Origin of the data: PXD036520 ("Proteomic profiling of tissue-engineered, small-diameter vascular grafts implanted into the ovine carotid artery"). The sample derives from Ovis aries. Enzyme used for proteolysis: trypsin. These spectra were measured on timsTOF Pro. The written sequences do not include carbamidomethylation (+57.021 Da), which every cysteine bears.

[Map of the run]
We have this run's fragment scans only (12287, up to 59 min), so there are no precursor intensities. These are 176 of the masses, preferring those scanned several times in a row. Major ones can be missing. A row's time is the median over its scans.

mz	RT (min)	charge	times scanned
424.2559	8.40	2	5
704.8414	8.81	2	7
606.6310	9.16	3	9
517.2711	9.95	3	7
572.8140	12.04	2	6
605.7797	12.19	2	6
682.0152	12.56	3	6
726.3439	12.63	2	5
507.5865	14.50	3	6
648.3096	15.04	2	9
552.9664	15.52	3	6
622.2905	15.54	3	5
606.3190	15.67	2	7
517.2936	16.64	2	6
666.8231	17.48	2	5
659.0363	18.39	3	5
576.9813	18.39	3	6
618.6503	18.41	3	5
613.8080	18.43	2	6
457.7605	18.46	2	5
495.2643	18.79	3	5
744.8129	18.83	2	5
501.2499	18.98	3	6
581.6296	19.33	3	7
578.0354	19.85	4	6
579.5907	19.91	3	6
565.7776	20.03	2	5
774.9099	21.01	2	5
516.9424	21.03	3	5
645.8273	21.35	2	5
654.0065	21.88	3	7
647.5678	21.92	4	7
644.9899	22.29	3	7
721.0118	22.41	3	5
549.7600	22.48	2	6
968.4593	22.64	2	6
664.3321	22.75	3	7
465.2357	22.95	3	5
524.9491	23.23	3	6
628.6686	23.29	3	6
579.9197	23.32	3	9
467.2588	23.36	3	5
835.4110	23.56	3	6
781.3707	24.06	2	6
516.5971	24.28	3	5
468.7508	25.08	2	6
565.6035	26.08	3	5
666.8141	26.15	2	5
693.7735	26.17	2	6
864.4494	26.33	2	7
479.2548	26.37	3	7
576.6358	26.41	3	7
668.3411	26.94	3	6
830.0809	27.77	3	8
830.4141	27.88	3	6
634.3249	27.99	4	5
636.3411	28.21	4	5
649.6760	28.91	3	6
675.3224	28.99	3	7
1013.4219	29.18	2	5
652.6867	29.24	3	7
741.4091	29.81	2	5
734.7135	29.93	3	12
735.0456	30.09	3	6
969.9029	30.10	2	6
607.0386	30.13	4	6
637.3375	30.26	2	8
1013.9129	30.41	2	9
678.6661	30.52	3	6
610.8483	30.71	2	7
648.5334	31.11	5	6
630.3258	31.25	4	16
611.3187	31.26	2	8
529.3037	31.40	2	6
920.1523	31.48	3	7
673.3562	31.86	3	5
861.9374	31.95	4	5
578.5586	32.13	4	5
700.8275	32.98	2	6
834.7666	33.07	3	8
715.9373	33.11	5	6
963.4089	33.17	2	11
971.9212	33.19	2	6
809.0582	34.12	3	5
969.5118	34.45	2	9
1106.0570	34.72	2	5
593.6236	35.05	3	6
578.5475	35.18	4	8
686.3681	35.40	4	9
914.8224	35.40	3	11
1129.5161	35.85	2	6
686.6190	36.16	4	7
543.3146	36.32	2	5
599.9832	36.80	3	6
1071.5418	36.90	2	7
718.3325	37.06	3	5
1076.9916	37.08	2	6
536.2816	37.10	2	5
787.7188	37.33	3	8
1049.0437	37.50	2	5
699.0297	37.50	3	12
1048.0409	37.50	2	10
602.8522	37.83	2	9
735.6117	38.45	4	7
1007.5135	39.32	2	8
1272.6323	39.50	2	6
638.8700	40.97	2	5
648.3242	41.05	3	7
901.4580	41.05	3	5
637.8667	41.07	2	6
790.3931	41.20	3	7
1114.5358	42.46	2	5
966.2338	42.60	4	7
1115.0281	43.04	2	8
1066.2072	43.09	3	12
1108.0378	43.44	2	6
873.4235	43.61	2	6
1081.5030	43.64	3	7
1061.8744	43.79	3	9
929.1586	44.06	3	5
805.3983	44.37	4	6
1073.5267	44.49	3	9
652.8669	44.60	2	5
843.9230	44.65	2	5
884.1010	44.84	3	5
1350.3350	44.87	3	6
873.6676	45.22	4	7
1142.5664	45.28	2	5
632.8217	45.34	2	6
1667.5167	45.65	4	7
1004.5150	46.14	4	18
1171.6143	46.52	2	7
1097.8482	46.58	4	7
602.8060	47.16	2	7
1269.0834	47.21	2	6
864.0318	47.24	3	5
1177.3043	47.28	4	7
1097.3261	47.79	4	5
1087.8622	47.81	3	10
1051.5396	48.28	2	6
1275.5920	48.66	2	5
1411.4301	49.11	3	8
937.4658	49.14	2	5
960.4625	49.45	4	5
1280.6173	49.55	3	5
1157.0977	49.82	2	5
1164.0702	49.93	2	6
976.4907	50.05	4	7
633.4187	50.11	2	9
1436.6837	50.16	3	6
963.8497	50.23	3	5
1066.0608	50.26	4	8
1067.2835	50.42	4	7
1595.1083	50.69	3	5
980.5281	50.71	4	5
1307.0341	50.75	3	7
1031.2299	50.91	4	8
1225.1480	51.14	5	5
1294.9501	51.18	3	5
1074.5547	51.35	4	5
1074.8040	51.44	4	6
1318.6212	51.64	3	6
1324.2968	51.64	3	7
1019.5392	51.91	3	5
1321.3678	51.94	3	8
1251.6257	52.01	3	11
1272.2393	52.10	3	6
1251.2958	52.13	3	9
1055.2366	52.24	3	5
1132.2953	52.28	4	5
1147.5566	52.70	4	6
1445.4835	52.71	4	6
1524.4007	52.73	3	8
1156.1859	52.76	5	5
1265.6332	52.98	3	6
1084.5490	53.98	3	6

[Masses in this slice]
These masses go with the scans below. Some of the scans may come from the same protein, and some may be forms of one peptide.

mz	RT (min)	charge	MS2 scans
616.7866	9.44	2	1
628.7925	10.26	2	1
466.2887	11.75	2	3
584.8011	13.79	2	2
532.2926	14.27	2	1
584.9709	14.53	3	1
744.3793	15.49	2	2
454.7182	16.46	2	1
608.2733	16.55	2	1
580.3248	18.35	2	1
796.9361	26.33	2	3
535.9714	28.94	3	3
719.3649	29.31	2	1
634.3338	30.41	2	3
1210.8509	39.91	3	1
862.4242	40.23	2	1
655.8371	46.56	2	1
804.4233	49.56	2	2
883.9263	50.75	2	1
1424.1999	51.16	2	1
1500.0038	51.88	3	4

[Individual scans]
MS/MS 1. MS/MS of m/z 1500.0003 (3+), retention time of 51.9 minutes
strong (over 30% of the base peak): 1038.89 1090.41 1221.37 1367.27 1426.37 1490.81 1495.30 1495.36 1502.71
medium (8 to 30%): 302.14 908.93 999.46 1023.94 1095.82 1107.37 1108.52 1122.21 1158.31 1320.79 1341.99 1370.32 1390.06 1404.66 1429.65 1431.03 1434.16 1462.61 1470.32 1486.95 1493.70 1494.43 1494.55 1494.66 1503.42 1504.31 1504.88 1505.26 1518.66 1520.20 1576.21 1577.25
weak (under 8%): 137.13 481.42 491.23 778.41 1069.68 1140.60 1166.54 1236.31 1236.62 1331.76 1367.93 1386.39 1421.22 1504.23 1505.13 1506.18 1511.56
ID: ATEVPVSWESFNN(deam)GDCFILDLGNDIYQWCGSNSNRFER
Conf.: 0.45
Other contenders: ATEVPVSWESFNNGDCFILDLGNDIYQWCGSNSNRFER isolated at M+1, probability 0.05; something unlisted, probability 0.50
The 1 Da shift has two readings: isotope or deamidation.
Fragment matches (first sequence): b9 999.46, y18²⁺ 1108.52, y26²⁺ 1576.21, y25²⁺ 1518.66, b3 302.14, y14²⁺ 908.93

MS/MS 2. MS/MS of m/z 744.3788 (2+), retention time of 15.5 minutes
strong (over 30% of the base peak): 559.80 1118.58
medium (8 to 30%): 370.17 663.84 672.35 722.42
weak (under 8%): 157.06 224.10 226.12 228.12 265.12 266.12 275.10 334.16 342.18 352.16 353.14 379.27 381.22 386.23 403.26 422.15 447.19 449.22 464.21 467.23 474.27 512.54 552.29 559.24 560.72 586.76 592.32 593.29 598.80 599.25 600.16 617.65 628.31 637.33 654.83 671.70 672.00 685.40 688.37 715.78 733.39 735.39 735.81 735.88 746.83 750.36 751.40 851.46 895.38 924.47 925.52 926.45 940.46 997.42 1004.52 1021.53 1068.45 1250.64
ID: GSPQPPSVTYAQQK
Conf.: 0.90
Fragment matches: y10²⁺ 559.80, y10 1118.58, y12²⁺ 672.35, b4 370.17, y12-NH3²⁺ 663.84, y9 1021.53, internal-PQ 226.12, y4 474.27, y8 924.47, b5 467.23, y5 637.33, b3-H2O 224.10, a4 342.18, internal-TYAQ 464.21, b4-H2O 352.16, y9-NH3 1004.52

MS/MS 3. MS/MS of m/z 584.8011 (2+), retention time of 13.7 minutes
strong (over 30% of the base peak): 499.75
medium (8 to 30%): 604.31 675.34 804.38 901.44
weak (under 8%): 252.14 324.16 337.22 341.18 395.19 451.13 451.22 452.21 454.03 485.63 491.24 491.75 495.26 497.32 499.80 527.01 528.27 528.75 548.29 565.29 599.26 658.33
ID: LGPPEAPSSTGR
Conf.: 0.99
Fragment matches: y10²⁺ 499.75, y6 604.31, y9 901.44, y7 675.34, y8 804.38, y9²⁺ 451.22, y11²⁺ 528.27, internal-PPEA 395.19, b6 565.29, y10-NH3²⁺ 491.24, internal-PPE 324.16

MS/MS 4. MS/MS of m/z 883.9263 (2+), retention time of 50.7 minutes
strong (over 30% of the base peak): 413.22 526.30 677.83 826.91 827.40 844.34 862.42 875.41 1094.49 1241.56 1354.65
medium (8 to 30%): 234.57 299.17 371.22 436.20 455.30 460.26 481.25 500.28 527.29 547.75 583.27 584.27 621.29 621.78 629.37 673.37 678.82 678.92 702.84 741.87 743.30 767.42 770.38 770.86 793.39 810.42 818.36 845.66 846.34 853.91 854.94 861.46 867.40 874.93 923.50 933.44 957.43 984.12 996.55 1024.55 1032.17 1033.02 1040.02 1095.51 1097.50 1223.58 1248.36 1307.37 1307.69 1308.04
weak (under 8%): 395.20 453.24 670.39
ID: (carb)-ALGQLFHITCFTCR
Conf.: 0.85
Other contenders: something unlisted, probability 0.15
Fragment matches: y6 844.34, y8 1094.49, b4 413.22, y9 1241.56, parent-NH3²⁺ 875.41, y10²⁺ 677.83, y13²⁺ 826.91, y10 1354.65, b5 526.30, y8²⁺ 547.75, internal-LGQ 299.17, b7 810.42, y5 743.30, parent-H2O²⁺ 874.93, y7 957.43, y9²⁺ 621.29, b10-NH3²⁺ 584.27, y4 583.27, b8 923.50, y3 436.20, b9 1024.55, b7-NH3 793.39, b6 673.37, b4-H2O 395.20, b8-H2O²⁺ 453.24

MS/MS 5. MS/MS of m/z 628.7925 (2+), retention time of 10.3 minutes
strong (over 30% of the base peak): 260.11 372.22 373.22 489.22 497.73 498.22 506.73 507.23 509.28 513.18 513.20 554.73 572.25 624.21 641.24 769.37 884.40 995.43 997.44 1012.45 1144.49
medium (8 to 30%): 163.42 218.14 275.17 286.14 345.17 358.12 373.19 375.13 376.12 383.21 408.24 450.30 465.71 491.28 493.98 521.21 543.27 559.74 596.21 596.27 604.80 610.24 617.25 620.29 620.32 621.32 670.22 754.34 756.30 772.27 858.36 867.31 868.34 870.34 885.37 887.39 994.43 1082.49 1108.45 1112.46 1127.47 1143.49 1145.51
ID: LMQDMEHPQK
Conf.: 0.99
Fragment matches: y9²⁺ 572.25, y7 884.40, y8-NH3 995.43, y8 1012.45, y3 372.22, y8-NH3²⁺ 498.22, y8-H2O²⁺ 497.73, y4 509.28, internal-MQ 260.11, y6 769.37, y8²⁺ 506.73, y9 1143.49, parent-NH3²⁺ 620.29, b7-NH3 868.34, y8-H2O 994.43, internal-DME 376.12, b3 373.19, y4-H2O 491.28, b7 885.37, y5-H2O 620.32, y2 275.17

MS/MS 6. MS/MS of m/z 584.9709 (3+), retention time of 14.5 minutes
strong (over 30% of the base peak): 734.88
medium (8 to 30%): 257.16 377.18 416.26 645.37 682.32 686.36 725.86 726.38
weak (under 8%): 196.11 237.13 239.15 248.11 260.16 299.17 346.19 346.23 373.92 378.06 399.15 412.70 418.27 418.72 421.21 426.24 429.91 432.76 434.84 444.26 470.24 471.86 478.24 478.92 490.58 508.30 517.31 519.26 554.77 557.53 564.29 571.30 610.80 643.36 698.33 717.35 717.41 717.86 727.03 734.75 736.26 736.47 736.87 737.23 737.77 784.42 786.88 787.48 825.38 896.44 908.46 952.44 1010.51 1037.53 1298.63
ID: AGGVPSREPDAAQTAGLR
Conf.: 0.90
Fragment matches: y14²⁺ 734.88, y6 645.37, y4 416.26, y14-NH3²⁺ 726.38, internal-PSREPD 682.32, y13²⁺ 686.36, b11²⁺ 519.26, y5 517.31, y15²⁺ 784.42, b12²⁺ 554.77

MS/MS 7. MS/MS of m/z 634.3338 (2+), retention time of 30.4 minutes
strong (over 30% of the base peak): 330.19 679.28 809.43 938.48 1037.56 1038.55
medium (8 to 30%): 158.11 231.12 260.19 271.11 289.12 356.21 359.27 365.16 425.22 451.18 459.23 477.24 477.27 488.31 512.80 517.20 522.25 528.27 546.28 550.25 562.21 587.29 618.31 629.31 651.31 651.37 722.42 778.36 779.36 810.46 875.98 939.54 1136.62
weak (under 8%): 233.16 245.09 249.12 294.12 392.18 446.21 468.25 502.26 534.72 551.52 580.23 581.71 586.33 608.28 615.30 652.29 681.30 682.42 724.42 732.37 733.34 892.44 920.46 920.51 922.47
ID: MVVESAYEVIK
Conf.: 0.99
Fragment matches: y9 1037.56, y7 809.43, y8 938.48, b3 330.19, y4 488.31, y5 651.37, b4 459.23, y10 1136.62, y6 722.42, b2 231.12, y2 260.19, internal-ESAY 451.18, y3 359.27, y8-H2O 920.46, internal-YEV 392.18

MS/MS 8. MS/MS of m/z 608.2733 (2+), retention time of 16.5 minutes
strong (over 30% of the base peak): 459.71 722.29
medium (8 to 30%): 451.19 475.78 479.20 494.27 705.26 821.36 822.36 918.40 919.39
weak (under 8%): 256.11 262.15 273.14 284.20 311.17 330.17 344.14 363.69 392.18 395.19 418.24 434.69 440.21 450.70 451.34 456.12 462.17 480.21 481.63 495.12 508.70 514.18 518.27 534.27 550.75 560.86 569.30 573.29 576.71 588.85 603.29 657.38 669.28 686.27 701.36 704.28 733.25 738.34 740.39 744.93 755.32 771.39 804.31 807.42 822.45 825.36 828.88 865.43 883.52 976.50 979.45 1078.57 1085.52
ID: (pyro)-QSVPVNESCGR
Conf.: 0.99
Fragment matches: y6 722.29, y8²⁺ 459.71, y8-NH3²⁺ 451.19, y4 479.20, y8 918.40, y6-NH3 705.26, y7 821.36, b5 494.27, b4 395.19, y3 392.18, y4-NH3 462.17, y6-H2O 704.28, y8-H2O²⁺ 450.70, y7-NH3 804.31, internal-PVNE 440.21, internal-PVN 311.17

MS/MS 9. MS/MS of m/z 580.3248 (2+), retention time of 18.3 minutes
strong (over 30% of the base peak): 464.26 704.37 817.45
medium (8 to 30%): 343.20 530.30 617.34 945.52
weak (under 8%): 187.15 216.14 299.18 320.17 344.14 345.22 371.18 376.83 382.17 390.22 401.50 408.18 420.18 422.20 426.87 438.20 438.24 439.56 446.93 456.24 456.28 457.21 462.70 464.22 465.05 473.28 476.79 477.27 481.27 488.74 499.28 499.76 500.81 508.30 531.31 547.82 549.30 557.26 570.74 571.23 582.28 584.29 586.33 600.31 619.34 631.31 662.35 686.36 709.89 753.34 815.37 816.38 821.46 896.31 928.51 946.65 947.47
ID: TIQISSGQGLR
Conf.: 0.99
Fragment matches: y7 704.37, y9-H2O²⁺ 464.26, y8 817.45, y9 945.52, y5 530.30, y6 617.34, b3 343.20, y4 473.28, y7-H2O 686.36, y6-NH3 600.31, y3 345.22, b4 456.28

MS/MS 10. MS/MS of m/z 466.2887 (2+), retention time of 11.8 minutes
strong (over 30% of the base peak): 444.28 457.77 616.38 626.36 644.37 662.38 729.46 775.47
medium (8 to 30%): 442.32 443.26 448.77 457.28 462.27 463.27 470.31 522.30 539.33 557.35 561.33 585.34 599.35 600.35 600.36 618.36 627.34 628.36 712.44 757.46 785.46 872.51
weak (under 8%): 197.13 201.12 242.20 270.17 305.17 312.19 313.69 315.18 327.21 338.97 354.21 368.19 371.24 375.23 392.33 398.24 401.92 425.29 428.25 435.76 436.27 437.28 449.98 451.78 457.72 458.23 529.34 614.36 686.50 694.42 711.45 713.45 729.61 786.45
ID: RLSLSLSR
Conf.: 0.95
Fragment matches: parent-NH3²⁺ 457.77, y6-H2O 644.37, y6 662.38, y7 775.47, a7 729.46, parent-H2O²⁺ 457.28, b5-H2O 539.33, b7 757.46, y4 462.27, b4 470.31, b5-H2O²⁺ 270.17, y3 375.23, a2 242.20

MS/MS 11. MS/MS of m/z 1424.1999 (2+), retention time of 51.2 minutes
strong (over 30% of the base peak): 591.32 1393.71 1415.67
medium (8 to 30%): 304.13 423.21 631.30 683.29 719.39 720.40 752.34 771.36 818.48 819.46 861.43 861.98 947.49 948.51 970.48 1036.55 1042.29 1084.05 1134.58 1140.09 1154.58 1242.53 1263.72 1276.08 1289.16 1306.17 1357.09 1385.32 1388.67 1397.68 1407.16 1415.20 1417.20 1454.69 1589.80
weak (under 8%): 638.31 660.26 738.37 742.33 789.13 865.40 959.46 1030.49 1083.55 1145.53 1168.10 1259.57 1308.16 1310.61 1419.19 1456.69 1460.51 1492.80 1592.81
ID: no reliable match

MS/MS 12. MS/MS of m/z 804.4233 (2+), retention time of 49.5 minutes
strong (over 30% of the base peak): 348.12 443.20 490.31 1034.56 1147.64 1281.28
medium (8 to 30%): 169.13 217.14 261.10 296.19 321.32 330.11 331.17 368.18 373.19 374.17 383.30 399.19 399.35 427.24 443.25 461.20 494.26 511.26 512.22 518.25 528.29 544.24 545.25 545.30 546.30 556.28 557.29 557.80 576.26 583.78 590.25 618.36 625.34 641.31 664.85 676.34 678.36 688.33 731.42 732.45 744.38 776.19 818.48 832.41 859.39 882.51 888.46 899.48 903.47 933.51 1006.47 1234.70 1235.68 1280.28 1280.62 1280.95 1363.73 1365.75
ID: LMESITDSLQMLVK
Conf.: 0.99
Fragment matches: y9 1034.56, y4 490.31, b4-H2O 443.20, internal-MES 348.12, y10 1147.64, b3 374.17, y8 933.51, y7 818.48, b4 461.20, y5 618.36, b5-H2O 556.28, b8-H2O 859.39, internal-LQM 373.19, a2 217.14, internal-MES-H2O 330.11

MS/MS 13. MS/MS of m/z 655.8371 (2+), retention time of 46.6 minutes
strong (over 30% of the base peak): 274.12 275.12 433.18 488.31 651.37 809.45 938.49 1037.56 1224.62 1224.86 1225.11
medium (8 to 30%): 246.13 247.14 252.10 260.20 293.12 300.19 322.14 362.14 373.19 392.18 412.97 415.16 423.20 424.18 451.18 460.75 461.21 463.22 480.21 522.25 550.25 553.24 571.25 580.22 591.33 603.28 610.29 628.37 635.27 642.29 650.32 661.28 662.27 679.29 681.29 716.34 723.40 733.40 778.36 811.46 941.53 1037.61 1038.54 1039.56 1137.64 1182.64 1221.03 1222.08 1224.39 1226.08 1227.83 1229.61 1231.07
Against scan 7, this peptide measures about 43.01 Da heavier. Shared peaks include that scan's y2, y4, y5, y7, y8 and y9. Moved by the same mass: that scan's b2 to 274.12, b3 to 373.19.
ID: (carb)-MVVESAYEVIK
Conf.: 0.80
Other contenders: something unlisted, probability 0.20
Fragment matches: y8 938.49, y5 651.37, y9 1037.56, y7 809.45, y4 488.31, b2 274.12, b6-H2O 642.29, internal-ESAY 451.18, y2 260.20, internal-YEV 392.18, internal-AYEV 463.22, b5-H2O 571.25, internal-SAY 322.14, a2 246.13, b3 373.19

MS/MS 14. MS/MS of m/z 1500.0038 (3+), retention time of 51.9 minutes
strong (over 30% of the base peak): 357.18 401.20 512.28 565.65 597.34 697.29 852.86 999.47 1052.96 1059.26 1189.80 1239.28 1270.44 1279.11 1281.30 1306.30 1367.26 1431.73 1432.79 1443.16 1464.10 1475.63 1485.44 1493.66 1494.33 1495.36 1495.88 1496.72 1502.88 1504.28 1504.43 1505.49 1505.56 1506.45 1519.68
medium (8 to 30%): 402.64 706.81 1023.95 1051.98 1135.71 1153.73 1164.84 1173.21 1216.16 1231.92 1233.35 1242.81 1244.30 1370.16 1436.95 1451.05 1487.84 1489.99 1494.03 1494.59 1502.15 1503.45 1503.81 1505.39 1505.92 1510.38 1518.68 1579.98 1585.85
ID: ATEVPVSWESFNN(deam)GDCFILDLGNDIYQWCGSNSNRFER
Conf.: 0.35
Other contenders: ATEVPVSWESFNNGDCFILDLGNDIYQWCGSNSNRFER isolated at M+1, probability 0.15; ATEVPVSWESFN(deam)NGDCFILDLGNDIYQWCGSNSNRFER, probability 0.05; something unlisted, probability 0.45
The 1 Da shift has two readings: isotope or deamidation.
Fragment matches (first sequence): b9 999.47, y21²⁺ 1279.11, b14 1519.68, b6 597.34, b4 401.20, parent-NH3³⁺ 1494.33, parent-H2O³⁺ 1494.03, y25²⁺ 1518.68, y17²⁺ 1051.98, y11²⁺ 706.81

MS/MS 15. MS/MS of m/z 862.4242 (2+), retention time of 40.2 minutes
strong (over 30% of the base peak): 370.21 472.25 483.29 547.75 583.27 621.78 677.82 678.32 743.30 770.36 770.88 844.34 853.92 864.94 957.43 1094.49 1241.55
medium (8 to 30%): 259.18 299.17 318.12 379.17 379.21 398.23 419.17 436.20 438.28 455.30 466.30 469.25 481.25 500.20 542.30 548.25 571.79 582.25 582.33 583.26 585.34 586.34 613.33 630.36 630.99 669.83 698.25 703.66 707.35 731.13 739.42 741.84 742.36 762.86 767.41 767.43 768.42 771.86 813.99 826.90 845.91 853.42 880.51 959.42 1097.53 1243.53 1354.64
Compared with scan 4, the neutral mass is about 43.00 Da lighter. Shared peaks include that scan's y6, y7, y8, y8²⁺, y9, y10, y10²⁺ and y13²⁺. Shifted by that mass: scan 4's b4 to 370.21, b5 to 483.29, b6 to 630.36, b7 to 767.43, b8 to 880.51.
ID: ALGQLFHITCFTCR
Conf.: 0.99
Fragment matches: y8 1094.49, y6 844.34, y9 1241.55, y7 957.43, y8²⁺ 547.75, y10²⁺ iso1 678.32, y12²⁺ 770.36, y5 743.30, y10²⁺ 677.82, b4 370.21, b5 483.29, parent-NH3²⁺ 853.92, b7 767.43, b8 880.51, b6 630.36, y10 1354.64, a7 739.42, y4 583.26, y13²⁺ 826.90, a5 455.30, y11²⁺ 741.84, internal-LGQ 299.17, y3 436.20, parent-H2O²⁺ 853.42, y2-NH3 318.12, b6-NH3 613.33, y3-NH3 419.17

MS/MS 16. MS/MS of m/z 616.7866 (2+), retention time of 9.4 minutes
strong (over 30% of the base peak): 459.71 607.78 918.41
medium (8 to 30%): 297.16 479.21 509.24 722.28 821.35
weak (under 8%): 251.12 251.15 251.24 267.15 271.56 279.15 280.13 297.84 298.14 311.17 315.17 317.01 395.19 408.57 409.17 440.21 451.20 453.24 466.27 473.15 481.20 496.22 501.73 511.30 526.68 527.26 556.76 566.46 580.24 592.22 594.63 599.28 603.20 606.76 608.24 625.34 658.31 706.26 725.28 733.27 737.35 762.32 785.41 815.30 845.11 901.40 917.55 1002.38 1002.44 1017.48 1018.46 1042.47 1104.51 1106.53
Against scan 8, this peptide measures about 17.03 Da heavier. The peaks in common include that scan's y4, y6, y7, y8 and y8²⁺.
ID: QSVPVNESCGR
Conf.: 0.99
Fragment matches: y8 918.41, y8²⁺ 459.71, parent-H2O²⁺ 607.78, y6 722.28, b3-H2O 297.16, y9²⁺ 509.24, y4 479.21, y7 821.35, y5 608.24, internal-PVN 311.17, b3 315.17, b4-NH3 395.19, y9 1017.48, y10 1104.51, b3-NH3 298.14, y8-NH3²⁺ 451.20, b6 625.34, internal-PVNE 440.21, b7-NH3 737.35

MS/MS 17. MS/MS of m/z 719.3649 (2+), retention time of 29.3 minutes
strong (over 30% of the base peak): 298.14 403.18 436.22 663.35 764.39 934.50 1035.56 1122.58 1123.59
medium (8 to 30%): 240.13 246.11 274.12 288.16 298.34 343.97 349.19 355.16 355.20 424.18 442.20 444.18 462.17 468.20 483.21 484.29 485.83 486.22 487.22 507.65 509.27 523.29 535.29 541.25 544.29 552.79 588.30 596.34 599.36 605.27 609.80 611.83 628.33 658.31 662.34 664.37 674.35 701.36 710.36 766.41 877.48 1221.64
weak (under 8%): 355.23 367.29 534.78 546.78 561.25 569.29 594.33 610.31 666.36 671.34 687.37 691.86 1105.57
ID: DTVSTGLTGAVSMAK
Conf.: 0.98
Fragment matches: y10 934.50, y8 764.39, b3-H2O 298.14, y12 iso1 1123.59, y7 663.35, y12 1122.58, b4 403.18, y4 436.22, y11 1035.56, y9 877.48, y5 535.29, y11-H2O²⁺ 509.27, y13 1221.64, parent-H2O²⁺ 710.36, b7 674.35, y3 349.19, internal-STG 246.11, b5-H2O 486.22, y12-H2O²⁺ 552.79, a3 288.16, y12-NH3 1105.57, b6 561.25

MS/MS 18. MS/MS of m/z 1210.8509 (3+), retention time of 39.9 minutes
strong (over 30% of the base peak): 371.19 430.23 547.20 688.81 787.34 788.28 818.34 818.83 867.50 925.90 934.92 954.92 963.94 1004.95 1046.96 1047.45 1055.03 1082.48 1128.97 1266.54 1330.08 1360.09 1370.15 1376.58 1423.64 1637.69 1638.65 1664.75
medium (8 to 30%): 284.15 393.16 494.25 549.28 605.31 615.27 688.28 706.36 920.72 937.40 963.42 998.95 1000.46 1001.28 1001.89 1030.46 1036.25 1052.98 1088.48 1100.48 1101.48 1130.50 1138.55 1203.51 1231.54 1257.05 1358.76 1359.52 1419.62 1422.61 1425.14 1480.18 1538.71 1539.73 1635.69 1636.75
ID: QCEQQLQGQQFYSLEGAPYCEGCYTDTLEK
Conf.: 0.90
Fragment matches: y18²⁺ 1046.96, y13²⁺ 818.34, b6 787.34, y22²⁺ 1330.08, b9-H2O 1082.48, y6 706.36, y21-H2O²⁺ 1257.05, y5 605.31, y24²⁺ 1422.61, y11²⁺ 688.28, b9 1100.48, y13 1635.69

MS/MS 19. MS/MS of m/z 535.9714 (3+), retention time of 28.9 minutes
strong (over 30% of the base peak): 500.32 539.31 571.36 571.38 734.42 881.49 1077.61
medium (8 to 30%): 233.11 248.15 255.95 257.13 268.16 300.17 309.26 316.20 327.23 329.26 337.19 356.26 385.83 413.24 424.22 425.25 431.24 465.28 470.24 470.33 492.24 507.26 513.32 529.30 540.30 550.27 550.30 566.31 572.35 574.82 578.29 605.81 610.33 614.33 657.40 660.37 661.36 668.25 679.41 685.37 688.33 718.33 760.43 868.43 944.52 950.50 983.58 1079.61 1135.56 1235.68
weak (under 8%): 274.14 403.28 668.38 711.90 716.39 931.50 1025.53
ID: AISVSAPVFYAPQKK
Conf.: 0.99
Fragment matches: y4 500.32, y9 1077.61, y9²⁺ 539.31, y6 734.42, y7 881.49, y5 571.36, internal-APQK 425.25, y10²⁺ 574.82, b6 529.30, internal-APV 268.16, y10-NH3²⁺ 566.31, y11 1235.68, internal-SVS 274.14

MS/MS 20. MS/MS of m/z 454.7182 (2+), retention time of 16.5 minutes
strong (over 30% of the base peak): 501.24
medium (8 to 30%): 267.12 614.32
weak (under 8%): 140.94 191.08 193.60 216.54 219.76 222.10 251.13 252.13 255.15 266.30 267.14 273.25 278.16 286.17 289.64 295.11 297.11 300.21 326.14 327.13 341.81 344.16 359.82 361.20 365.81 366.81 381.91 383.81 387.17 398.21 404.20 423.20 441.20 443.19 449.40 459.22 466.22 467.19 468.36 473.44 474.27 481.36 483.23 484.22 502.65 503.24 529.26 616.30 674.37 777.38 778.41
ID: MYIPGGDR
Conf.: 0.90
Fragment matches: y5 501.24, a2 267.12, y6 614.32, y5-NH3 484.22, b2 295.11, y4-NH3 387.17, y5-H2O 483.23, y7 777.38, y5²⁺ 251.13, internal-PGGD 327.13

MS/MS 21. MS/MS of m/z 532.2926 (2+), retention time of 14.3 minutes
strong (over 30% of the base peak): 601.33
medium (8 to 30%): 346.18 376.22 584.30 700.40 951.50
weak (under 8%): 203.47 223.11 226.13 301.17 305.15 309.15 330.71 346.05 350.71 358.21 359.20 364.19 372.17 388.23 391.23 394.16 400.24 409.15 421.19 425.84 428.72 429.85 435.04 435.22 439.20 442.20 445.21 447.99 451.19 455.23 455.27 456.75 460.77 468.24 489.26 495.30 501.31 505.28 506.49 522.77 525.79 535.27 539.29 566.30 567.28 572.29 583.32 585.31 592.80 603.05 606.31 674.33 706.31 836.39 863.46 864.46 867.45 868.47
ID: LSYVPQTQK
Conf.: 0.99
Fragment matches: y5 601.33, b3-H2O 346.18, y3 376.22, y6 700.40, y5-NH3 584.30, internal-PQTQ 455.23, y5²⁺ 301.17, y3-NH3 359.20, y5-H2O 583.32, b3 364.19, y6²⁺ 350.71, y7 863.46, y7 iso1 864.46, y3-H2O 358.21

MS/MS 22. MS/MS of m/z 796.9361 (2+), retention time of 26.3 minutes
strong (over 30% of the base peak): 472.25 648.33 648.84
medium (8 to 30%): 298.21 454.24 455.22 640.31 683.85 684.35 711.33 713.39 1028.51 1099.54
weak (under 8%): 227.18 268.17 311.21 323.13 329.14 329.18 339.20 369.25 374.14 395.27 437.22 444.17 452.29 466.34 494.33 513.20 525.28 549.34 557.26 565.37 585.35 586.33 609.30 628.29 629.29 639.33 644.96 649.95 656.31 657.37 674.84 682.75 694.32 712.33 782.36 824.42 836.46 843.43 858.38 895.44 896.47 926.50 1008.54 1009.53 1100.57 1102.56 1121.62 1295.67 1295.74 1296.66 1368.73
ID: LIAPVAGEEGAIPNNK
Conf.: 0.90
Fragment matches: y4 472.25, y13²⁺ iso1 648.84, y13²⁺ 648.33, y14²⁺ iso1 684.35, y14²⁺ 683.85, y10 1028.51, y7 713.39, y11 1099.54, b3 298.21, y4-H2O 454.24, y4-NH3 455.22, y13 iso1 1296.66, y13 1295.67, y8-H2O 824.42, b6 565.37, internal-APVA 339.20, b2 227.18, b5 494.33, y13-H2O²⁺ 639.33, a5 466.34, y5 585.35, y14-H2O²⁺ 674.84, b12 1121.62, b11 1008.54

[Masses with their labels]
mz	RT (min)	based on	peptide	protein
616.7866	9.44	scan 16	QSVPVNESCGR	ZYX
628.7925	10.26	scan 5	LMQDMEHPQK	ZYX
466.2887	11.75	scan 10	RLSLSLSR	PDLIM7
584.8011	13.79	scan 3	LGPPEAPSSTGR	ZYX
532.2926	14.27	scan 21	LSYVPQTQK	SYNPO2
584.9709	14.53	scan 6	AGGVPSREPDAAQTAGLR	SYNPO2
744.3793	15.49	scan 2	GSPQPPSVTYAQQK	ZYX
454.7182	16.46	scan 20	MYIPGGDR	TES
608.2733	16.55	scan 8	(pyro)-QSVPVNESCGR	ZYX
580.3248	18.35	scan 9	TIQISSGQGLR	SYNPO2
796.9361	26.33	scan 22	LIAPVAGEEGAIPNNK	L-lactate dehydrogenase (A0A6P7DY93)
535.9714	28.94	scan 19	AISVSAPVFYAPQKK	ZYX
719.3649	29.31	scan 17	DTVSTGLTGAVSMAK	Perilipin-4 (A0A836AG26)
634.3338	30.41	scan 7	MVVESAYEVIK	L-lactate dehydrogenase (A0A6P7DY93)
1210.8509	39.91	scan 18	QCEQQLQGQQFYSLEGAPYCEGCYTDTLEK	ZYX
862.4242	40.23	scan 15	ALGQLFHITCFTCR	ZYX
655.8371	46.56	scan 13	(carb)-MVVESAYEVIK (uncertain)	L-lactate dehydrogenase (A0A6P7DY93), if the peptide is right
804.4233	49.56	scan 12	LMESITDSLQMLVK	SYNPO2
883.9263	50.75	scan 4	(carb)-ALGQLFHITCFTCR	ZYX
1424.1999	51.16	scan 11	unknown	-
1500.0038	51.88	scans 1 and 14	ATEVPVSWESFNN(deam)GDCFILDLGNDIYQWCGSNSNRFER (only a guess)	GSN, if the peptide is right

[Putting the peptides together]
- Scans 2, 3, 4, 5, 8, 15, 16, 18 and 19: 7 peptides of Zyxin (ZYX, A0AC11AQT0). These scans cover residues 62-76, 337-362, 408-428 and 442-485 of its 612 residues.
- Scans 6, 9, 12 and 21: 4 peptides of Synaptopodin 2 (SYNPO2, A0AC11BI01). These scans cover residues 72-85, 255-265, 511-528 and 1177-1185 of its 1259 residues.
- Scans 7 and 22: 2 peptides of L-lactate dehydrogenase (JEQ12_014878, A0A6P7DY93). These scans cover residues 8-23 and 234-244 of its 334 residues. Scan 13 may belong here too.